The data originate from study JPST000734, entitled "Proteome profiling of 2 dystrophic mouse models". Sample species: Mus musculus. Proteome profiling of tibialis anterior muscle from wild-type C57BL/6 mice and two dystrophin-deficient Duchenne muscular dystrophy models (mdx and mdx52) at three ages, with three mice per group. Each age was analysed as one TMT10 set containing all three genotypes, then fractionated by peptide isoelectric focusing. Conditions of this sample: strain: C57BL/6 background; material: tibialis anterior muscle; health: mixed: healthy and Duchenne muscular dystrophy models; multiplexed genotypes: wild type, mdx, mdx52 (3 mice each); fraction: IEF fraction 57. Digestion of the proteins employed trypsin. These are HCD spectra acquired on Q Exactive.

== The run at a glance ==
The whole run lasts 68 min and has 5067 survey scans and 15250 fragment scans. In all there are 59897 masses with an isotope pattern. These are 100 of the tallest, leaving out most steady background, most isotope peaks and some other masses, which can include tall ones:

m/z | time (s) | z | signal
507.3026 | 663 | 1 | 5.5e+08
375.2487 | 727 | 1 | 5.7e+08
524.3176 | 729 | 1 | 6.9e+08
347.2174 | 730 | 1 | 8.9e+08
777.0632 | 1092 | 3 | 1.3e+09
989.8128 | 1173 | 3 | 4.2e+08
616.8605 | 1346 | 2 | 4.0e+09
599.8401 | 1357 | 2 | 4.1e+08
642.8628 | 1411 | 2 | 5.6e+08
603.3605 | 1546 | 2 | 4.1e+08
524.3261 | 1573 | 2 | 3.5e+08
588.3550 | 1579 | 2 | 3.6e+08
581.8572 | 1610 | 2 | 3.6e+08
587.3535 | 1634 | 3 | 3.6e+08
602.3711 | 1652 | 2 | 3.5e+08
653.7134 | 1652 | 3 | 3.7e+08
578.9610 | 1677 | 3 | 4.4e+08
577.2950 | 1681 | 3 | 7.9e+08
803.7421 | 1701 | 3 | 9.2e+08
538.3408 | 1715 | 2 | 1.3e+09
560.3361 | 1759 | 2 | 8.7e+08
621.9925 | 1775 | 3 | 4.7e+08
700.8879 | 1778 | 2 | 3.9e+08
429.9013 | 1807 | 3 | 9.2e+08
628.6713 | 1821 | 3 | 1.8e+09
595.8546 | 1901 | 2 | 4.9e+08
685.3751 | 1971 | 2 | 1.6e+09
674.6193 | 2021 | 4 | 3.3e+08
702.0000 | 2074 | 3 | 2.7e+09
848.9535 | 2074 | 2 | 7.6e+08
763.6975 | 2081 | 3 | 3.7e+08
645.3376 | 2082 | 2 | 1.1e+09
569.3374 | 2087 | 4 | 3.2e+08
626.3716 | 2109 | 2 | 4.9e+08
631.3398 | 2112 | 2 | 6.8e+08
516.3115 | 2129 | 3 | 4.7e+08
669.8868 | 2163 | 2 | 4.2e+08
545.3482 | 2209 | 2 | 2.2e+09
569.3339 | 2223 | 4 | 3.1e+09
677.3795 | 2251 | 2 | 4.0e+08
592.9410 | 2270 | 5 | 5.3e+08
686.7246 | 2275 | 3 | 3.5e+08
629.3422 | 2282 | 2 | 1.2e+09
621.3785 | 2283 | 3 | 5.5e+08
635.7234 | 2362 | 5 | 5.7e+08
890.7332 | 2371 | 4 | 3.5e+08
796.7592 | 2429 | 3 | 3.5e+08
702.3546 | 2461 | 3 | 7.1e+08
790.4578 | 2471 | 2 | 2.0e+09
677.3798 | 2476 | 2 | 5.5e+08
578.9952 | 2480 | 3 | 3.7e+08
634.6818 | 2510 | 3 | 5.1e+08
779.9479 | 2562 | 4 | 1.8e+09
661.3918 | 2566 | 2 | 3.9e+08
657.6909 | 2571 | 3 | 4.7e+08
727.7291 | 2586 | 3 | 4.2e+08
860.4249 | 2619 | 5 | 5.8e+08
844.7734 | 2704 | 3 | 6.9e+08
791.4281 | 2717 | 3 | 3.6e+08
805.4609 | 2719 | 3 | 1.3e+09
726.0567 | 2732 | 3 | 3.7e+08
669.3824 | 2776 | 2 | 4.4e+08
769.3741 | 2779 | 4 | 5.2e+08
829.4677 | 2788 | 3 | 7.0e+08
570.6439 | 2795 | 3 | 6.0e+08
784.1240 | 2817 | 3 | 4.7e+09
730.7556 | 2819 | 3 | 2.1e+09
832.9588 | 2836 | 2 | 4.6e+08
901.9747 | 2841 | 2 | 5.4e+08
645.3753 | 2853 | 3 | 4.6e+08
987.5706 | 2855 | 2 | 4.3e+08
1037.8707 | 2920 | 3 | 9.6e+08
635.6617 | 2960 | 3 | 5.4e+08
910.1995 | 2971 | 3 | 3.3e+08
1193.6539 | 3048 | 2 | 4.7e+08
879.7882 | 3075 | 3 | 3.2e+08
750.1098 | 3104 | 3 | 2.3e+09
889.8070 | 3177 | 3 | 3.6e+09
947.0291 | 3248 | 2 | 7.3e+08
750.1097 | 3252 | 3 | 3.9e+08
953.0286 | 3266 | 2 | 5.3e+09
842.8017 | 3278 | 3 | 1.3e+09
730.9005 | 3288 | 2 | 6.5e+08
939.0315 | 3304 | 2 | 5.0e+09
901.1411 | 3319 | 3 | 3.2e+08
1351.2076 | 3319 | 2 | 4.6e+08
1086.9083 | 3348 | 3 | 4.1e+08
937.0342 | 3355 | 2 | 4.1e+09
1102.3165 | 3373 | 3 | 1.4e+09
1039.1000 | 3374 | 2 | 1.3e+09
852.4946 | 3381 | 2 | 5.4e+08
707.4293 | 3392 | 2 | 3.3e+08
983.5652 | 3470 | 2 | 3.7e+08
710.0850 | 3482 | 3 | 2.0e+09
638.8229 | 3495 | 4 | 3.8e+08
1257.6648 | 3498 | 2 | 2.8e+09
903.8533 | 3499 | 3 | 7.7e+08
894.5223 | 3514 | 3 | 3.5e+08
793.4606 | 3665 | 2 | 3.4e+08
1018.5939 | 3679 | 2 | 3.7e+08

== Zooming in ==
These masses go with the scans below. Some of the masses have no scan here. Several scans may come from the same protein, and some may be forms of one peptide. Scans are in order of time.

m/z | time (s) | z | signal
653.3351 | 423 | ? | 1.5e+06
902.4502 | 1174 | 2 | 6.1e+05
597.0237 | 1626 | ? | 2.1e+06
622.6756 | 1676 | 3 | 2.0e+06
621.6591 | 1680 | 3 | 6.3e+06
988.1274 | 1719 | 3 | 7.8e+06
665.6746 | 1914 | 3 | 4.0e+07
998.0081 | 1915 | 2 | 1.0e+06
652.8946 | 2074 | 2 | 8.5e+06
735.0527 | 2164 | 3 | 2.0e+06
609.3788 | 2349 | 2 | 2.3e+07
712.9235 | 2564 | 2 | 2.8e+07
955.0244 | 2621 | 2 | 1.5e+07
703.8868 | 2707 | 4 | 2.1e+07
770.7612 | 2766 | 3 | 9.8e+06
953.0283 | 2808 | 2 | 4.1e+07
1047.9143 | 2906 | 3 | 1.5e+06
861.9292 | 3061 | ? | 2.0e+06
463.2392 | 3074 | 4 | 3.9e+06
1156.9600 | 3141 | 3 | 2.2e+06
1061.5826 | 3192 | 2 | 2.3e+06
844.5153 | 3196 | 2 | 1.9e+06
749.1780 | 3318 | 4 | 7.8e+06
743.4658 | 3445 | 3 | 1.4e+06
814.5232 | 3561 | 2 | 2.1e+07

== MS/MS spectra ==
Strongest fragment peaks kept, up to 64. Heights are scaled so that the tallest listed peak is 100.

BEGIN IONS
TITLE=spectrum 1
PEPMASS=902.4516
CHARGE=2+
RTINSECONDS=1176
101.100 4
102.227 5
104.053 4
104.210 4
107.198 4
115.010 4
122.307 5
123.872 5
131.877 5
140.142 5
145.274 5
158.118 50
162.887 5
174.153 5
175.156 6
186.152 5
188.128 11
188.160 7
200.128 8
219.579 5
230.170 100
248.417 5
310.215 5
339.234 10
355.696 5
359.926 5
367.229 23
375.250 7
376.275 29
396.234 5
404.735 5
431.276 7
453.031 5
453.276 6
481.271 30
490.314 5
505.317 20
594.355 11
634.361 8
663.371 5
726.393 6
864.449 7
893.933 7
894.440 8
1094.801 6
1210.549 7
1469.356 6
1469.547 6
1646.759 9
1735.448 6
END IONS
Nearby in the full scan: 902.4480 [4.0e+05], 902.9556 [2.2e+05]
ID: (tmt)-HNLC(cam)GETEEEK(tmt)
Conf.: very high
Lower-ranked matches: none
Protein: Glutathione S-transferase Mu 4 (Gstm4, Q8R5I6)
Peak annotations: 230.170 tag ion, 339.234 a1, 367.229 b1, 376.275 y1, 453.276 a2, 481.271 b2, 505.317 y2, 594.355 b3, 634.361 y3, 864.449 y5, 893.933 p-NH3++, 894.440 p-NH3++ isotope, 1210.549 y8

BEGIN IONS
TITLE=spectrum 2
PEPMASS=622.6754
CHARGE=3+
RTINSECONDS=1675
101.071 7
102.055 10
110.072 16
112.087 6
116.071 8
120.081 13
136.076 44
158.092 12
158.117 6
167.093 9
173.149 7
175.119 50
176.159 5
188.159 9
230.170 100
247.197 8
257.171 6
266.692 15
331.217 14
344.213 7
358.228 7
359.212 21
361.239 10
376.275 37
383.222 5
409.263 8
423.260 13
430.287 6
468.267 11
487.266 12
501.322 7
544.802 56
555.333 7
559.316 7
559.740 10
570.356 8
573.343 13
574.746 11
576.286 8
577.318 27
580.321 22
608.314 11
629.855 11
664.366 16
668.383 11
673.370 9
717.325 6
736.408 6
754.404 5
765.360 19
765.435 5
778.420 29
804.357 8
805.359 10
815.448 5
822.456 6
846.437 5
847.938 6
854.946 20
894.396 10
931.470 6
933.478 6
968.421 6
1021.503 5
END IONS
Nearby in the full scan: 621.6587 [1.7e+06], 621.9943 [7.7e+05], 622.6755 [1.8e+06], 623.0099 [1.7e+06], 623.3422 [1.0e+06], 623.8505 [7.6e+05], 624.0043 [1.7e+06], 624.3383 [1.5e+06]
ID: (tmt)-EK(tmt)EQDAVSFQAR
Conf.: very high
Lower-ranked matches: none
Protein: Coiled-coil domain-containing protein 91 (Ccdc91, Q9D8L5)
Peak annotations: 101.071 immonium Q, 102.055 immonium E, 112.087 immonium R-NH3, 120.081 immonium F, 158.092 y1-NH3, 175.119 y1, 230.170 tag ion, 331.217 a1, 359.212 b1, 423.260 b3++, 544.802 b5++, 580.321 b6++, 608.314 y5, 629.855 b7++, 664.366 b8-H2O++, 673.370 b8++, 754.404 y11++, 778.420 y7, 1021.503 y9

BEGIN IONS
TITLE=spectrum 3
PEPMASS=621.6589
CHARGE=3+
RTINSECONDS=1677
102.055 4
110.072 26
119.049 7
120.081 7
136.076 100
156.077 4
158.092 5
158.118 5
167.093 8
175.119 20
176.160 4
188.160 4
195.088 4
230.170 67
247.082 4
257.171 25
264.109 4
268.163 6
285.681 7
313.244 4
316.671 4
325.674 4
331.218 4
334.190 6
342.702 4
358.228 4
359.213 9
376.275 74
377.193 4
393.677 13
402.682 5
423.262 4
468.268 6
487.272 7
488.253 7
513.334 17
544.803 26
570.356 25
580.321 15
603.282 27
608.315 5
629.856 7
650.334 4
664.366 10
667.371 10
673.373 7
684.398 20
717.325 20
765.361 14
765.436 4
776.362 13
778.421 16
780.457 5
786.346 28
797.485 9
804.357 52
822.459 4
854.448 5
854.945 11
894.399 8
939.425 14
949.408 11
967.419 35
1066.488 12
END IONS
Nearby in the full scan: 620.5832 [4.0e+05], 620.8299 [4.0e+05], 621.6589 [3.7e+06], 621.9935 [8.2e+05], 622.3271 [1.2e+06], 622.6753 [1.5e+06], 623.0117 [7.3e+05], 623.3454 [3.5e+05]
ID: (tmt)-EEDNSYVINGHK(tmt)
Conf.: very high
Lower-ranked matches: none
Protein: Acyl-Coenzyme A dehydrogenase family, member 12 (Acad12, D3Z7X0)
Peak annotations: 102.055 immonium E, 110.072 immonium H, 136.076 immonium Y, 167.093 int(GH-CO), 195.088 int(GH), 230.170 tag ion, 257.171 y2++, 285.681 y3++, 331.218 a1, 334.190 y4-NH3++, 342.702 y4++, 359.213 b1, 376.275 y1, 488.253 b2, 513.334 y2, 570.356 y3, 603.282 b3, 667.371 y4-NH3, 684.398 y4, 717.325 b4, 776.362 a5, 780.457 y5-NH3, 786.346 b5-H2O, 797.485 y5, 804.357 b5, 939.425 a6, 949.408 b6-H2O, 967.419 b6, 1066.488 b7

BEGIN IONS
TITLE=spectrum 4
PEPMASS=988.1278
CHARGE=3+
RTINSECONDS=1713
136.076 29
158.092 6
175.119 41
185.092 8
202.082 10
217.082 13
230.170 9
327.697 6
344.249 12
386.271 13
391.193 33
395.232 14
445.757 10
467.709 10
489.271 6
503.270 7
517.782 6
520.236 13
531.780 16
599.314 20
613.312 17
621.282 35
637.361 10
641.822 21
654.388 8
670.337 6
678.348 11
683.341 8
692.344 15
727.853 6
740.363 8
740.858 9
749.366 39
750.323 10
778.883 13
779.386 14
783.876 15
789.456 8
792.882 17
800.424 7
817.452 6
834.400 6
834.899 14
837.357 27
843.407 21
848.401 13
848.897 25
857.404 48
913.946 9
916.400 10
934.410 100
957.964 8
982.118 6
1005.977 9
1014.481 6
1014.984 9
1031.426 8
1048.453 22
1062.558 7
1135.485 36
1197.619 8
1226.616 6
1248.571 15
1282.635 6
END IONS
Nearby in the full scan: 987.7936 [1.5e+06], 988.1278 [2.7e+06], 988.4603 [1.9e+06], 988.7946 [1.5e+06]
ID: unknown

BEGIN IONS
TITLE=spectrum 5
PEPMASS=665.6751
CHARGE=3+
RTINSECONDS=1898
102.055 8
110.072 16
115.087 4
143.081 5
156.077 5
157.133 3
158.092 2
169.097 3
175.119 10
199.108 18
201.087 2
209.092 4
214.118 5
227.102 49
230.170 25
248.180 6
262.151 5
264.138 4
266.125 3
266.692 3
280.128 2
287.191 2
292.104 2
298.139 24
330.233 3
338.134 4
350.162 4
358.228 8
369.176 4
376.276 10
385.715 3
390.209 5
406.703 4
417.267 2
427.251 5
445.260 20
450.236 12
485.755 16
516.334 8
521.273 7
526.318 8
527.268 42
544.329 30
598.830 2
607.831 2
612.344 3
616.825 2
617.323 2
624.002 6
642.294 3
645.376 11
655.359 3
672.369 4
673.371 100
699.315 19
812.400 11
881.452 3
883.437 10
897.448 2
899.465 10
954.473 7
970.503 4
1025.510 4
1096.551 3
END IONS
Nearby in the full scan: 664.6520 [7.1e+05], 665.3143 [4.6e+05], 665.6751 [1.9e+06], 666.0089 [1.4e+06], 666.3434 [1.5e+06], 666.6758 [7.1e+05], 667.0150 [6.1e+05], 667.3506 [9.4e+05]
ID: (tmt)-GASVEPEAAAALGDHQSR
Conf.: very high
Lower-ranked matches: none
Protein: Nebulin-related-anchoring protein (Nrap, Q80XB4)
Peak annotations: 102.055 immonium E, 110.072 immonium H, 115.087 int(AA-CO), 143.081 int(AA), 158.092 y1-NH3, 175.119 y1, 199.108 int(EP-CO), 201.087 int(EA), 209.092 int(EP-H2O), 214.118 int(AAA), 227.102 int(EP), 230.170 tag ion, 262.151 y2, 264.138 y4++, 266.125 int(HQ), 280.128 int(PEA-H2O), 287.191 b1, 298.139 int(PEA), 330.233 a2, 350.162 y6++, 358.228 b2, 369.176 int(PEAA), 390.209 y3, 406.703 y7++, 417.267 a3, 427.251 b3-H2O, 445.260 b3, 516.334 a4, 526.318 b4-H2O, 527.268 y4, 544.329 b4, 642.294 y5, 645.376 a5, 655.359 b5-H2O, 673.371 b5, 699.315 y6, 812.400 y7, 881.452 b7-H2O, 883.437 y8, 899.465 b7, 954.473 y9, 970.503 b8, 1025.510 y10, 1096.551 y11

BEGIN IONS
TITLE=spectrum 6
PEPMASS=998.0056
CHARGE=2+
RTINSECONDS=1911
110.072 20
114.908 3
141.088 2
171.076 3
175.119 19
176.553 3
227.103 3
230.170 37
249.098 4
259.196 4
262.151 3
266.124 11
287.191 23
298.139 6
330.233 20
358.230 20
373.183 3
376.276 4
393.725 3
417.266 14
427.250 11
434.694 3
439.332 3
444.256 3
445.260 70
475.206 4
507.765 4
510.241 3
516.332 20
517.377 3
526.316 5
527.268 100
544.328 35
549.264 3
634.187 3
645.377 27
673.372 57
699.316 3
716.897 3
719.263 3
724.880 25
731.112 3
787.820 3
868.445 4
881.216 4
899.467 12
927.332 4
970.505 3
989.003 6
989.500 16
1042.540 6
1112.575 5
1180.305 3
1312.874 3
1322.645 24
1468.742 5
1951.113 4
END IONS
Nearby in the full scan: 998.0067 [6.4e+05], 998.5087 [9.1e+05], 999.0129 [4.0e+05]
Same neutral mass as scan 5, in a different charge state and at about the same time. Shared peaks include that scan's b4, b5, b7, b8, y1, y2, y4 and y6.
ID: (tmt)-GASVEPEAAAALGDHQSR
Conf.: very high
Lower-ranked matches: none
Protein: Nebulin-related-anchoring protein (Nrap, Q80XB4)
Peak annotations: 110.072 immonium H, 175.119 y1, 227.103 int(EP), 230.170 tag ion, 259.196 a1, 262.151 y2, 266.124 int(HQ), 287.191 b1, 298.139 int(PEA), 330.233 a2, 358.230 b2, 373.183 y3-NH3, 417.266 a3, 427.250 b3-H2O, 445.260 b3, 510.241 y4-NH3, 516.332 a4, 526.316 b4-H2O, 527.268 y4, 544.328 b4, 645.377 a5, 673.372 b5, 699.316 y6, 899.467 b7, 970.505 b8, 989.003 p-H2O++, 989.500 p-NH3++, 1112.575 b10, 1322.645 y13, 1468.742 b14

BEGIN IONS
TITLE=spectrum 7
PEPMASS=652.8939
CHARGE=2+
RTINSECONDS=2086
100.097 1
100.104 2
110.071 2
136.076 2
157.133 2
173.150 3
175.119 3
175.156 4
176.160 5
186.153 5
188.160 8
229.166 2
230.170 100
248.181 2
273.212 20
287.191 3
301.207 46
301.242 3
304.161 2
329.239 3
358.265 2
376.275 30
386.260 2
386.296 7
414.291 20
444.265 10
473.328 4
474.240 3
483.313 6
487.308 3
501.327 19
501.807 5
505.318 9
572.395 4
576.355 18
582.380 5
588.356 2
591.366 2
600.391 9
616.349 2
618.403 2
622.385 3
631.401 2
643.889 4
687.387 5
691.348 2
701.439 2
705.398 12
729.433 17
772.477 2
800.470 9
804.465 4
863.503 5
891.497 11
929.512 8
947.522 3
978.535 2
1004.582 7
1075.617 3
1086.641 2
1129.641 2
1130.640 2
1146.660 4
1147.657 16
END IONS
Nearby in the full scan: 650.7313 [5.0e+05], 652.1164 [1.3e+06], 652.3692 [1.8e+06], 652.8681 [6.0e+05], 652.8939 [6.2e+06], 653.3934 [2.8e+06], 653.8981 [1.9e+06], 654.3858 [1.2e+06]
ID: (tmt)-ALSVEAEK(tmt)
Conf.: very high
Lower-ranked matches: none
Protein: RNA-binding protein Ro60 (RO60, O08848)
Peak annotations: 230.170 tag ion, 273.212 a1, 301.207 b1, 358.265 y1-H2O, 376.275 y1, 386.296 a2, 414.291 b2, 473.328 a3, 483.313 b3-H2O, 487.308 y2-H2O, 501.327 b3, 505.318 y2, 572.395 a4, 576.355 y3, 582.380 b4-H2O, 600.391 b4, 643.889 p-H2O++, 687.387 y4-H2O, 701.439 a5, 705.398 y4, 729.433 b5, 772.477 a6, 800.470 b6, 804.465 y5, 891.497 y6, 929.512 b7, 1004.582 y7

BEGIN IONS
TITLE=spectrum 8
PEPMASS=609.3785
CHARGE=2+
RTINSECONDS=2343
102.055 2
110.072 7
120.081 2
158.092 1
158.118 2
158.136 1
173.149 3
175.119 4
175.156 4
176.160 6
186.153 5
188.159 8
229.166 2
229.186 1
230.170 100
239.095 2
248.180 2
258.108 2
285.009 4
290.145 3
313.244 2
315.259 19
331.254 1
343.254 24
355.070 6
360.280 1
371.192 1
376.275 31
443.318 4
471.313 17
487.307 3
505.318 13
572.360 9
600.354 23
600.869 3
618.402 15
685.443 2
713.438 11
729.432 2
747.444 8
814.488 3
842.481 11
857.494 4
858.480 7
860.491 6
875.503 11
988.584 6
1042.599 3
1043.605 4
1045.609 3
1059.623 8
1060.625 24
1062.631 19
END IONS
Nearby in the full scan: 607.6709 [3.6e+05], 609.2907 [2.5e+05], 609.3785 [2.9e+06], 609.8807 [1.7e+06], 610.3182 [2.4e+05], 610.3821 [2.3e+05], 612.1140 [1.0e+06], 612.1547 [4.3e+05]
ID: (tmt)-IAGLEEK(tmt)
Conf.: low
Lower-ranked matches: (tmt)-IAGELEK(tmt), very low
Two adjacent residues could be the other way round.
Protein: Rho GTPase-activating protein 31 (Arhgap31, A6X8Z5), if the peptide is right
Peak annotations (first sequence): 102.055 immonium E, 230.170 tag ion, 315.259 a1, 343.254 b1, 371.192 int(AGLE), 376.275 y1, 443.318 a3, 471.313 b3, 487.307 y2-H2O, 505.318 y2, 600.869 p-NH3++, 685.443 a5, 713.438 b5, 729.432 y4-H2O, 747.444 y4, 814.488 a6, 842.481 b6, 857.494 y6-H2O, 858.480 y6-NH3, 875.503 y6

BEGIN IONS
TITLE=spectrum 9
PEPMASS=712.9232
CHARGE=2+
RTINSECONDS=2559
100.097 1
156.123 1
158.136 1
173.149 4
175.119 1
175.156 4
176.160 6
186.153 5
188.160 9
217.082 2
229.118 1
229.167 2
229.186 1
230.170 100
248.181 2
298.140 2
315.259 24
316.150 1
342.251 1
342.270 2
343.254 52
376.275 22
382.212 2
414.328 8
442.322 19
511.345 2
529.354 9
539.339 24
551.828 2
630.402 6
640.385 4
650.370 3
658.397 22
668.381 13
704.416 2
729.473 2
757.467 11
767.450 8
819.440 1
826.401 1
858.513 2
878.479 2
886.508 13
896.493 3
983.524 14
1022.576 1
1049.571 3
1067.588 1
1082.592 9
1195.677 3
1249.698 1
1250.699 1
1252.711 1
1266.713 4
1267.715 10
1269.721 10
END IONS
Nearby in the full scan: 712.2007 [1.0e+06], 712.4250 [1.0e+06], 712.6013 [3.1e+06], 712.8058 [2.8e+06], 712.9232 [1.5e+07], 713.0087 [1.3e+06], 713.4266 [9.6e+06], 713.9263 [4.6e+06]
ID: (tmt)-LVSEVEYK(tmt)
Conf.: very high
Lower-ranked matches: none
Protein: Nebulin-related-anchoring protein (Nrap, Q80XB4)
Peak annotations: 217.082 int(SE), 229.118 int(EV), 230.170 tag ion, 298.140 int(VSE-H2O), 315.259 a1, 316.150 int(VSE), 343.254 b1, 376.275 y1, 414.328 a2, 442.322 b2, 511.345 b3-H2O, 529.354 b3, 539.339 y2, 630.402 a4, 640.385 b4-H2O, 650.370 y3-H2O, 658.397 b4, 668.381 y3, 704.416 p-NH3++, 729.473 a5, 757.467 b5, 767.450 y4, 858.513 a6, 878.479 y5-H2O, 886.508 b6, 896.493 y5, 983.524 y6, 1049.571 b7, 1082.592 y7

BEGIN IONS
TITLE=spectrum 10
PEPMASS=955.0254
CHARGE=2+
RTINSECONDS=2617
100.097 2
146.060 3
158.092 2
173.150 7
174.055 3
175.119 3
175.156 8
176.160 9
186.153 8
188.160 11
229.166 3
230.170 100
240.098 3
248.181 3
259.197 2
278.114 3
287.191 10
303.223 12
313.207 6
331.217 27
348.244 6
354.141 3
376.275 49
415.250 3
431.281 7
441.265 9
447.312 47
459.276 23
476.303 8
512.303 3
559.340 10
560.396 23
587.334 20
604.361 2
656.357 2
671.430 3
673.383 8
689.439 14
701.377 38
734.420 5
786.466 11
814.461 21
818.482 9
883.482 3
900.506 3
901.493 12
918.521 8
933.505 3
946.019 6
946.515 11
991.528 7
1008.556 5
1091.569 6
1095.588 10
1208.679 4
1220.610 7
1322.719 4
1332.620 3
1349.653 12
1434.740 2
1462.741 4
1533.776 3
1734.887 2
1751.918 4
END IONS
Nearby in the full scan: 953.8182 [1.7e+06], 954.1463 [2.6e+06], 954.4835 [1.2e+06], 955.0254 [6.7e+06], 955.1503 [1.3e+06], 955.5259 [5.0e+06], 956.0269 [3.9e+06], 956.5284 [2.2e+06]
ID: (tmt)-TQQNLSW(kyn)EEIAK(tmt)
Conf.: high
Lower-ranked matches: none
Protein: 2-methoxy-6-polyprenyl-1,4-benzoquinol methylase, mitochondrial (Coq5, Q9CXI0)
Peak annotations: 230.170 tag ion, 278.114 int(SW(kyn)), 303.223 a1, 331.217 b1, 376.275 y1, 431.281 a2, 441.265 b2-H2O, 447.312 y2, 459.276 b2, 559.340 a3, 560.396 y3, 587.334 b3, 671.430 y4-H2O, 673.383 a4, 689.439 y4, 701.377 b4, 786.466 a5, 814.461 b5, 818.482 y5, 883.482 b6-H2O, 901.493 b6, 946.019 p-H2O++, 946.515 p-NH3++, 991.528 y6-NH3, 1008.556 y6, 1091.569 b7, 1095.588 y7, 1208.679 y8, 1220.610 b8, 1322.719 y9, 1332.620 b9-NH3, 1349.653 b9, 1434.740 a10, 1462.741 b10, 1533.776 b11

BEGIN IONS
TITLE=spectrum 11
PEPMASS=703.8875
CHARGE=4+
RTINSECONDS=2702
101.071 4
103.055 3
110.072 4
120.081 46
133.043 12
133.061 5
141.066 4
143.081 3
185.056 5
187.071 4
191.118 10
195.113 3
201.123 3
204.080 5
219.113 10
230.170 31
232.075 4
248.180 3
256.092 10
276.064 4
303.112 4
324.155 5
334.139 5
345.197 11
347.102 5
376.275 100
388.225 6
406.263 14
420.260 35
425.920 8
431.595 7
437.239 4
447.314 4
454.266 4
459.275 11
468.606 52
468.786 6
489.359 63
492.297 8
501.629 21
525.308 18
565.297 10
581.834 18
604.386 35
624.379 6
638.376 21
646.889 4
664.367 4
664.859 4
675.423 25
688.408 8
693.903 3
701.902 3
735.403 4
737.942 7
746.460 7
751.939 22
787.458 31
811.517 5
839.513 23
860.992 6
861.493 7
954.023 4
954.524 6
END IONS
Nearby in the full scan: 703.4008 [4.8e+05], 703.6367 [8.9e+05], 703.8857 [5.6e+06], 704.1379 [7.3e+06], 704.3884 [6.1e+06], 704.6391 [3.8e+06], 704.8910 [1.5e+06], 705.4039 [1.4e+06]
ID: (tmt)-DK(tmt)HPPELQVAFADC(cam)AADIK(tmt)
Conf.: very high
Lower-ranked matches: none
Protein: Small ribosomal subunit protein mS39 (Ptcd3, Q14C51)
Peak annotations: 101.071 immonium Q, 110.072 immonium H, 120.081 immonium F, 133.043 immonium C(cam), 143.081 int(AA), 187.071 int(AD), 191.118 int(AF-CO), 195.113 int(PP), 204.080 int(C(cam)A-CO), 219.113 int(AF), 230.170 tag ion, 232.075 int(C(cam)A), 276.064 int(DC(cam)), 303.112 int(C(cam)AA), 324.155 int(PPE), 334.139 int(FAD), 345.197 b1, 347.102 int(ADC(cam)), 376.275 y1, 388.225 b6+++, 420.260 b3++, 425.920 b7+++, 437.239 int(PPEL), 468.606 b8+++, 468.786 b4++, 489.359 y2, 501.629 b9+++, 525.308 b10+++, 565.297 int(PPELQ), 581.834 b6++, 604.386 y3, 638.376 b7++, 664.367 int(PPELQV), 675.423 y4, 746.460 y5, 751.939 b9++, 787.458 b10++, 811.517 a3, 839.513 b3, 860.992 b11++, 861.493 b11++ isotope, 954.023 b13++, 954.524 b13++ isotope

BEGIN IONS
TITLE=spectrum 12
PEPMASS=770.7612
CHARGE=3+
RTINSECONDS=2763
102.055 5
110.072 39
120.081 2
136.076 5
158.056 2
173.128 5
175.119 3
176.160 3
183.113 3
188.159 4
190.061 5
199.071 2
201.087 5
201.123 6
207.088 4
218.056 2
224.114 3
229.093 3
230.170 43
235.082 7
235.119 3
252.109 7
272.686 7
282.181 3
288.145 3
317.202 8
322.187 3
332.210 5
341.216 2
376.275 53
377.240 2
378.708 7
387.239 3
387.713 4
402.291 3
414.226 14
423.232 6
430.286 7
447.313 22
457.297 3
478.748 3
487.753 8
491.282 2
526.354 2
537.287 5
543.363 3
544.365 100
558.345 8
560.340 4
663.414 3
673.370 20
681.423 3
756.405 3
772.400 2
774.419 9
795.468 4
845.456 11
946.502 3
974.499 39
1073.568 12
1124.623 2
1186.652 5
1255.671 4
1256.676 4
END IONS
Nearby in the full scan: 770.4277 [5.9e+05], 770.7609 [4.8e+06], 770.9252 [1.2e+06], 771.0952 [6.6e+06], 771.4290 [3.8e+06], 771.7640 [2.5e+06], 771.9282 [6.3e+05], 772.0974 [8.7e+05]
ID: (tmt)-SLQDTAEVLSLENHPAK(tmt)
Conf.: very high
Lower-ranked matches: none
Protein: Microtubule-actin cross-linking factor 1, isoforms 1/2/3/4 (Macf1, Q9QXZ0)
Peak annotations: 102.055 immonium E, 110.072 immonium H, 173.128 int(LS-CO), 183.113 int(LS-H2O), 201.087 int(AE), 201.123 int(LS), 224.114 int(NH-CO), 230.170 tag ion, 235.119 int(HP), 252.109 int(NH), 272.686 y3++, 317.202 b1, 341.216 y4++, 376.275 y1, 402.291 a2, 430.286 b2, 447.313 y2, 526.354 y3-H2O, 544.365 y3, 558.345 b3, 663.414 y4-H2O, 673.370 b4, 681.423 y4, 756.405 b5-H2O, 774.419 b5, 795.468 y5, 845.456 b6, 946.502 a7, 974.499 b7, 1073.568 b8, 1124.623 y8, 1186.652 b9, 1255.671 b10-H2O, 1256.676 b10-H2O isotope

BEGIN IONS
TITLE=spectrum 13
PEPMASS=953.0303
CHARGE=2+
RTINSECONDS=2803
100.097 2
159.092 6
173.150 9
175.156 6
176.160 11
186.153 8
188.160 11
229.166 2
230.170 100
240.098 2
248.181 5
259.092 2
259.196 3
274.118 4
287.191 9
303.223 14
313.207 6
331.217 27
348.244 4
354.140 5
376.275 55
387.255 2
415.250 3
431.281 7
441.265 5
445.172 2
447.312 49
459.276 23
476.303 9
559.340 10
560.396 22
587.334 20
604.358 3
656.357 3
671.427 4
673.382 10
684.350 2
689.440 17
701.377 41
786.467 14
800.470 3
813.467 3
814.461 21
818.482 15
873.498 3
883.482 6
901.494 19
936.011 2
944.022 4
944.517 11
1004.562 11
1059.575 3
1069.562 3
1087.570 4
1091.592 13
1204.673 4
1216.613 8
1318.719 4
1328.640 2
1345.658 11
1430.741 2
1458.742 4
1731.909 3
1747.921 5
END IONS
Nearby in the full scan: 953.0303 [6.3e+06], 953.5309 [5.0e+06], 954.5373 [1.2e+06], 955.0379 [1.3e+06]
Compared with scan 10, this peptide measures about 3.99 Da lighter. Recurring here: that scan's b4, b5, b6, y1, y2, y3, y4 and y5. Moved by the same mass: that scan's b7 to 1087.570, b8 to 1216.613, b9 to 1345.658, b10 to 1458.742, y6 to 1004.562.
ID: (tmt)-TQQNLSWEEIAK(tmt)
Conf.: very high
Lower-ranked matches: none
Protein: 2-methoxy-6-polyprenyl-1,4-benzoquinol methylase, mitochondrial (Coq5, Q9CXI0)
Peak annotations: 159.092 immonium W, 230.170 tag ion, 259.092 int(EE), 274.118 int(SW), 303.223 a1, 331.217 b1, 376.275 y1, 431.281 a2, 441.265 b2-H2O, 445.172 int(WEE), 447.312 y2, 459.276 b2, 559.340 a3, 560.396 y3, 587.334 b3, 671.427 y4-H2O, 673.382 a4, 684.350 b4-NH3, 689.440 y4, 701.377 b4, 786.467 a5, 800.470 y5-H2O, 814.461 b5, 818.482 y5, 873.498 a6, 883.482 b6-H2O, 901.494 b6, 944.022 p-H2O++, 944.517 p-NH3++, 1004.562 y6, 1059.575 a7, 1069.562 b7-H2O, 1087.570 b7, 1091.592 y7, 1204.673 y8, 1216.613 b8, 1318.719 y9, 1328.640 b9-NH3, 1345.658 b9, 1430.741 a10, 1458.742 b10

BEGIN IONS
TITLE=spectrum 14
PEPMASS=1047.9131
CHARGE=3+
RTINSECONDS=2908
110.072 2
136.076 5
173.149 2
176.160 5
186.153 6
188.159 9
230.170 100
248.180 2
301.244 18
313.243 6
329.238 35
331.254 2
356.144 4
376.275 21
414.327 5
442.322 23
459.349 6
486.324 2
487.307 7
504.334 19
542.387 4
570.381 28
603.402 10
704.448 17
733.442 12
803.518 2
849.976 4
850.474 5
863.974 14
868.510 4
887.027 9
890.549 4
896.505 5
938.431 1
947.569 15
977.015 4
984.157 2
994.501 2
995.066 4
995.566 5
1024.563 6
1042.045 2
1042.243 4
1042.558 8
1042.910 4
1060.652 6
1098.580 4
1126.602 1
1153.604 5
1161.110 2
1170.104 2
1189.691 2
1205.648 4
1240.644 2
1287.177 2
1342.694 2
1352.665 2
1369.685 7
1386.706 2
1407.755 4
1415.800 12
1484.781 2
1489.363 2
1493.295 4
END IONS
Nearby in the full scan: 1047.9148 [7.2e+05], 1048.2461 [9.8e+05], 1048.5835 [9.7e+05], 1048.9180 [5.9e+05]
ID: (tmt)-VLQYYQESEK(tmt)PEELGSVTVQK(tmt)
Conf.: very high
Lower-ranked matches: none
Protein: Mitochondrial carrier homolog 2 (Mtch2, Q791V5)
Peak annotations: 136.076 immonium Y, 230.170 tag ion, 301.244 a1, 329.238 b1, 356.144 int(PEE), 376.275 y1, 414.327 a2, 442.322 b2, 486.324 y2-H2O, 487.307 y2-NH3, 504.334 y2, 542.387 a3, 570.381 b3, 603.402 y3, 704.448 y4, 733.442 b4, 803.518 y5, 863.974 b10++, 868.510 a5, 887.027 y12++, 890.549 y6, 896.505 b5, 947.569 y7, 977.015 b12++, 995.066 y14++, 995.566 y14++ isotope, 1024.563 b6, 1042.243 p-NH3+++, 1060.652 y8, 1126.602 b15++, 1153.604 b7, 1161.110 b16-H2O++, 1170.104 b16++, 1189.691 y9, 1240.644 b8, 1352.665 b9-NH3, 1369.685 b9, 1415.800 y11

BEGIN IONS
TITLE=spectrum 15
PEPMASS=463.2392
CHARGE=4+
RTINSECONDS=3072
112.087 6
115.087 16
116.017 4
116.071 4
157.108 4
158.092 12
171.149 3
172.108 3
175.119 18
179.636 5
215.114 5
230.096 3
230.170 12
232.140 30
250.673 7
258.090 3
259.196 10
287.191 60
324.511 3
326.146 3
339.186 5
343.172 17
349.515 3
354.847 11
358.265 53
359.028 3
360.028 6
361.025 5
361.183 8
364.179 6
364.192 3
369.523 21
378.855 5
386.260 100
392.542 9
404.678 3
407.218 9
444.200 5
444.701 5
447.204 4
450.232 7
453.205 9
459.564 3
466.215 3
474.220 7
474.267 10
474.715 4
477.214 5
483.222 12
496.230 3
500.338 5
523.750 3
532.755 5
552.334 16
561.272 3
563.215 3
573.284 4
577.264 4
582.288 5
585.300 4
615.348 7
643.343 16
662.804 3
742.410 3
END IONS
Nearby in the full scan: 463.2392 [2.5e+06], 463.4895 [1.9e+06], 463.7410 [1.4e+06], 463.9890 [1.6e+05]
ID: (tmt)-GVPC(cam)VVPGTLEIEGR with a calcium ion in place of two protons (+37.947 Da) (unlocalised)
Conf.: high
Lower-ranked matches: none
Protein: Nebulin-related-anchoring protein (Nrap, Q80XB4)
Peak annotations: 112.087 immonium R-NH3, 157.108 y1-H2O, 158.092 y1-NH3, 175.119 y1, 215.114 y2-NH3, 230.096 int(PC(cam)-CO), 230.170 tag ion, 232.140 y2, 258.090 int(PC(cam)), 259.196 a1, 287.191 b1, 343.172 y3-H2O, 358.265 a2, 361.183 y3, 386.260 b2, 474.267 y4, 496.230 y9-H2O++, 615.348 a4, 643.343 b4, 742.410 b5

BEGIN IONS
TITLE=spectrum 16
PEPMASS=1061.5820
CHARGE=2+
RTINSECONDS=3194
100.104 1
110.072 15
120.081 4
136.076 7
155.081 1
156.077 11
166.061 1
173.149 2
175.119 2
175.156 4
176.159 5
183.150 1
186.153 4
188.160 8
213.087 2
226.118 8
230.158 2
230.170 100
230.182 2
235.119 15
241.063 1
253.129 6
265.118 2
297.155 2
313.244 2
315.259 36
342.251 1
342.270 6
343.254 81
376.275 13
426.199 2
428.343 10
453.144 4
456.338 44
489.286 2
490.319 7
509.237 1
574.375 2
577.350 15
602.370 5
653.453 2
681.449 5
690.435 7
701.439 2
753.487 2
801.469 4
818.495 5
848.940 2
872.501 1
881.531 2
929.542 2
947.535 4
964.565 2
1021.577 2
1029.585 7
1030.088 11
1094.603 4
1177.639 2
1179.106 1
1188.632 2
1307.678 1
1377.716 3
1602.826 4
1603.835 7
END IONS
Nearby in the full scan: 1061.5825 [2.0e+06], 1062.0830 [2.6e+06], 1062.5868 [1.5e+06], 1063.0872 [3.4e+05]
ID: (tmt)-LLPQAEM(ox)FEQLSNK(tmt)
Conf.: very high
Lower-ranked matches: none
Protein: Microtubule-actin cross-linking factor 1, isoforms 1/2/3/4 (Macf1, Q9QXZ0)
Peak annotations: 120.081 immonium F, 226.118 int(PQ), 230.170 tag ion, 297.155 int(PQA), 315.259 a1, 343.254 b1, 376.275 y1, 426.199 int(PQAE), 428.343 a2, 456.338 b2, 490.319 y2, 577.350 y3, 653.453 a4, 681.449 b4, 690.435 y4, 801.469 y5-NH3, 818.495 y5, 881.531 b6, 947.535 y6, 964.565 b7-CH4SO, 1029.585 p-CH4SO++, 1030.088 p-CH4SO++ isotope, 1094.603 y7, 1177.639 y8-CH4SO, 1377.716 y10-CH4SO, 1602.826 y12-CH4SO, 1603.835 y12-CH4SO isotope

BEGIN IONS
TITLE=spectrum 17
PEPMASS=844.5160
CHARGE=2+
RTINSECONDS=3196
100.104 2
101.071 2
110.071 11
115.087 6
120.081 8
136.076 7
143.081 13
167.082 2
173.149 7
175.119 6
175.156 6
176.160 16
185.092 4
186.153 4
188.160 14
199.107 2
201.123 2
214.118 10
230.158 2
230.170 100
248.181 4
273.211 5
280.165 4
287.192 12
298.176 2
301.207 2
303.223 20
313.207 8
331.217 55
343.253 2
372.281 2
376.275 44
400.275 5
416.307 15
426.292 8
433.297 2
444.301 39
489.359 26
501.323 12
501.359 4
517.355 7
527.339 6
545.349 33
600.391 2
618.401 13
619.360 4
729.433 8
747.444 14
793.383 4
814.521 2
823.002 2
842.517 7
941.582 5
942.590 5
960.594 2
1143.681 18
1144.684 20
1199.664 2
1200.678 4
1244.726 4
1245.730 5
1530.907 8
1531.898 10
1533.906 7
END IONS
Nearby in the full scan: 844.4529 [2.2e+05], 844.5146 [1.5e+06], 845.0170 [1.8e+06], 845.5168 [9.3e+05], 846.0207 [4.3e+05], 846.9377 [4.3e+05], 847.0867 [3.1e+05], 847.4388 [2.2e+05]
ID: (tmt)-TITPSLVEELK(tmt)
Conf.: very high
Lower-ranked matches: none
Protein: Serine protease HTRA3 (Htra3, Q9D236)
Peak annotations: 167.082 int(PS-H2O), 185.092 int(PS), 199.107 int(TP), 201.123 int(SL), 230.170 tag ion, 280.165 int(PSL-H2O), 298.176 int(PSL), 303.223 a1, 331.217 b1, 376.275 y1, 416.307 a2, 426.292 b2-H2O, 444.301 b2, 489.359 y2, 517.355 a3, 527.339 b3-H2O, 545.349 b3, 600.391 y3-H2O, 618.401 y3, 729.433 b5, 747.444 y4, 814.521 a6, 842.517 b6, 941.582 b7, 942.590 b7 isotope, 1143.681 y8, 1144.684 y8 isotope, 1199.664 b9, 1244.726 y9, 1245.730 y9 isotope

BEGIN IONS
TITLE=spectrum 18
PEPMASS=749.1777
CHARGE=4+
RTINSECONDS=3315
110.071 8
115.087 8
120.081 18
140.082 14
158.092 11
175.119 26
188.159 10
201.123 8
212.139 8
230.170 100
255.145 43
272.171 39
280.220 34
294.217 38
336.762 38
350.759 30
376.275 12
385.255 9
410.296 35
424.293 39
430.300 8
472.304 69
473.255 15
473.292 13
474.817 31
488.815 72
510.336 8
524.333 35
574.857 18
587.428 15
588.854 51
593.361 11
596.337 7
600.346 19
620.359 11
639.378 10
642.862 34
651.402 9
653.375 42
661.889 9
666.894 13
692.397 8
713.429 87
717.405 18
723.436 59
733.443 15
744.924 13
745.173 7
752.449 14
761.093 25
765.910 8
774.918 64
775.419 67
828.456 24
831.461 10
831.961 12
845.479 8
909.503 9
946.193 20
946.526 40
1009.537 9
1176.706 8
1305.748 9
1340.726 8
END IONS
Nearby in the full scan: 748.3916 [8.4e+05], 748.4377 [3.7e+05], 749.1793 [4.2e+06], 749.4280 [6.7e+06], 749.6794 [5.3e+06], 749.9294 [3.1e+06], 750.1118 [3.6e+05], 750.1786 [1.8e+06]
ID: (tmt)-K(tmt)LFEAEEQDLFK(tmt)DIQSLPR
Conf.: very high
Lower-ranked matches: none
Protein: EH domain-containing protein 1 (Ehd1, Q9WVK4)
Peak annotations: 120.081 immonium F, 158.092 y1-NH3, 175.119 y1, 201.123 int(SL), 230.170 tag ion, 255.145 y2-NH3, 272.171 y2, 294.217 b1++, 350.759 b2++, 385.255 y3, 424.293 b3++, 473.292 int(K(tmt)D), 488.815 b4++, 524.333 b5++, 587.428 b1, 588.854 b6++, 593.361 y8++, 600.346 y5, 620.359 int(FK(tmt)D), 653.375 b7++, 666.894 y9++, 713.429 y6, 717.405 b8++, 723.436 y10++, 733.443 int(DLFK(tmt)), 744.924 p-NH3++++, 745.173 p-NH3++++ isotope, 761.093 b13+++, 765.910 b9-H2O++, 774.918 b9++, 775.419 b9++ isotope, 828.456 y7, 831.461 b10++, 831.961 b10++ isotope, 909.503 y13++, 1009.537 y15++, 1176.706 b6, 1305.748 b7

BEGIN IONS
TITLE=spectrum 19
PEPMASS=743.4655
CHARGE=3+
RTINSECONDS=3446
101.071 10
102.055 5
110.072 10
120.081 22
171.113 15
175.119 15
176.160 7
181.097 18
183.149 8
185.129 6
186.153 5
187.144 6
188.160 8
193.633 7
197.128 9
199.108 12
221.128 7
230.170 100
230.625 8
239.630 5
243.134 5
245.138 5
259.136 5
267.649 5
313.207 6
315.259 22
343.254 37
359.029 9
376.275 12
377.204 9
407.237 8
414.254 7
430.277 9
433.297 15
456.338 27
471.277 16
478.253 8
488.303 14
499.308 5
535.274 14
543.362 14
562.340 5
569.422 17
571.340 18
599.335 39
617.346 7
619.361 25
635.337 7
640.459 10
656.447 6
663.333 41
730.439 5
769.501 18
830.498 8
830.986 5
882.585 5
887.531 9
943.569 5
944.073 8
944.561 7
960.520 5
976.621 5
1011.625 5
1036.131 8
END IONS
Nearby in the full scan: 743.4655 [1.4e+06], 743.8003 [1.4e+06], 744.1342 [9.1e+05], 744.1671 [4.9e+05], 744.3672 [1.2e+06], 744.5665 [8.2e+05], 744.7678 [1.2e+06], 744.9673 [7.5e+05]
ID: (tmt)-ILLAELEQLK(tmt)GQ(deam)GK(tmt)
Conf.: very high
Lower-ranked matches: none
Protein: Vimentin (Vim, P20152)
Peak annotations: 101.071 immonium Q, 102.055 immonium E, 230.170 tag ion, 315.259 a1, 343.254 b1, 376.275 y1, 433.297 y2, 456.338 b2, 562.340 y3, 569.422 b3, 619.361 y4, 640.459 b4, 769.501 b5, 882.585 b6, 943.569 y13++, 944.073 y13++ isotope, 976.621 y5, 1011.625 b7

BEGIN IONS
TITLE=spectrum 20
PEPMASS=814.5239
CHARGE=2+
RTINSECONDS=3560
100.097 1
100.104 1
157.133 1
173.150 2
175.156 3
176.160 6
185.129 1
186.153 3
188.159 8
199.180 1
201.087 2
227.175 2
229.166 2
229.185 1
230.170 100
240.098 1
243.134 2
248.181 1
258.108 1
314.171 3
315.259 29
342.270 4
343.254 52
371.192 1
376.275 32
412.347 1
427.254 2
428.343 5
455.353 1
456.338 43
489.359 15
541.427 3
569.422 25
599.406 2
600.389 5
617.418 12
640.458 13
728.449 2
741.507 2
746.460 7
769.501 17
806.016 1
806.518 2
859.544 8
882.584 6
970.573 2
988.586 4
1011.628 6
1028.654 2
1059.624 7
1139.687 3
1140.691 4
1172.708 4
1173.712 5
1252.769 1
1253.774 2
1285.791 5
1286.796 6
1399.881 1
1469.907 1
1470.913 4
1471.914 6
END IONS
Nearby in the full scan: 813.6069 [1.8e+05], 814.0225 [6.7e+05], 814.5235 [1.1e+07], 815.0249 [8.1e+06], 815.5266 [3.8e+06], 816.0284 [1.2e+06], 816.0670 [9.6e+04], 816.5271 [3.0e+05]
Relative to scan 19, the neutral mass is about 600.34 Da lighter. The peaks in common include that scan's b1, b2, b3, b4, b5, b6, b7 and y1.
ID: (tmt)-ILLAELEQLK(tmt)
Conf.: very high
Lower-ranked matches: none
Protein: Vimentin (Vim, P20152)
Peak annotations: 157.133 int(LA-CO), 185.129 int(LA), 199.180 int(LL-CO), 201.087 int(AE), 227.175 int(LL), 230.170 tag ion, 240.098 int(EQ-H2O), 243.134 int(EL), 258.108 int(EQ), 314.171 int(LAE), 315.259 a1, 343.254 b1, 371.192 int(LEQ), 376.275 y1, 427.254 int(LLAE), 428.343 a2, 456.338 b2, 489.359 y2, 541.427 a3, 569.422 b3, 599.406 y3-H2O, 600.389 y3-NH3, 617.418 y3, 640.458 b4, 728.449 y4-H2O, 741.507 a5, 746.460 y4, 769.501 b5, 806.016 p-NH3++, 806.518 p-NH3++ isotope, 859.544 y5, 882.584 b6, 970.573 y6-H2O, 988.586 y6, 1011.628 b7, 1059.624 y7, 1139.687 b8, 1140.691 b8 isotope, 1172.708 y8, 1173.712 y8 isotope, 1252.769 b9, 1253.774 b9 isotope, 1285.791 y9, 1286.796 y9 isotope

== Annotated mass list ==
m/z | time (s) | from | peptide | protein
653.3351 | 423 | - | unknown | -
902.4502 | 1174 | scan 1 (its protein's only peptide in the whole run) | (tmt)-HNLC(cam)GETEEEK(tmt) | Gstm4 (rests on one peptide)
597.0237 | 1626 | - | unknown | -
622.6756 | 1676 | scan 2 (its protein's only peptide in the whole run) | (tmt)-EK(tmt)EQDAVSFQAR | Ccdc91 (rests on one peptide)
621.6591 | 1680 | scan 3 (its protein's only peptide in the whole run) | (tmt)-EEDNSYVINGHK(tmt) | Acad12 (rests on one peptide)
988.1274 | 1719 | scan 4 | unknown | -
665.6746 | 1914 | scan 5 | (tmt)-GASVEPEAAAALGDHQSR | Nrap
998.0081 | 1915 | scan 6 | (tmt)-GASVEPEAAAALGDHQSR | Nrap
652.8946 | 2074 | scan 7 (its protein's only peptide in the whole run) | (tmt)-ALSVEAEK(tmt) | RO60 (rests on one peptide)
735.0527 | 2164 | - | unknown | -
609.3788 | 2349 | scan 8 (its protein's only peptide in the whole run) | (tmt)-IAGLEEK(tmt) (only a guess) | Arhgap31, if the peptide is right (rests on one peptide)
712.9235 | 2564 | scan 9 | (tmt)-LVSEVEYK(tmt) | Nrap
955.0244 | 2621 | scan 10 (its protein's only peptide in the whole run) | (tmt)-TQQNLSW(kyn)EEIAK(tmt) | Coq5 (rests on one peptide)
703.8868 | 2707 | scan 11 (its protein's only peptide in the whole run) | (tmt)-DK(tmt)HPPELQVAFADC(cam)AADIK(tmt) | Ptcd3 (rests on one peptide)
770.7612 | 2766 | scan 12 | (tmt)-SLQDTAEVLSLENHPAK(tmt) | Macf1
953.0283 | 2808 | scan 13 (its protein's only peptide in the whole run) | (tmt)-TQQNLSWEEIAK(tmt) | Coq5 (rests on one peptide)
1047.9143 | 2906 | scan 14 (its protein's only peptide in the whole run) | (tmt)-VLQYYQESEK(tmt)PEELGSVTVQK(tmt) | Mtch2 (rests on one peptide)
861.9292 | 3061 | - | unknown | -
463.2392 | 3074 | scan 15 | (tmt)-GVPC(cam)VVPGTLEIEGR with a calcium ion in place of two protons (+37.947 Da) (unlocalised) | Nrap
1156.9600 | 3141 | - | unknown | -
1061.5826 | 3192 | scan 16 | (tmt)-LLPQAEM(ox)FEQLSNK(tmt) | Macf1
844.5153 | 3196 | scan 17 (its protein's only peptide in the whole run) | (tmt)-TITPSLVEELK(tmt) | Htra3 (rests on one peptide)
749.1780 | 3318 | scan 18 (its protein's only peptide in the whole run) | (tmt)-K(tmt)LFEAEEQDLFK(tmt)DIQSLPR | Ehd1 (rests on one peptide)
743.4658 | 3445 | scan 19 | (tmt)-ILLAELEQLK(tmt)GQ(deam)GK(tmt) | Vim
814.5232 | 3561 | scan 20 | (tmt)-ILLAELEQLK(tmt) | Vim

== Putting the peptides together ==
- Scans 5, 6, 9 and 15: 3 peptides of Nebulin-related-anchoring protein (Nrap, Q80XB4). These scans cover residues 364-371, 1175-1189 and 1691-1708 of its 1728 residues.
- Scans 12 and 16: 2 peptides of Microtubule-actin cross-linking factor 1, isoforms 1/2/3/4 (Macf1, Q9QXZ0). These scans cover residues 738-754 and 4181-4194 of its 7354 residues.
- Scans 19 and 20: 2 peptides of Vimentin (Vim, P20152). These scans cover residues 130-143 of its 466 residues.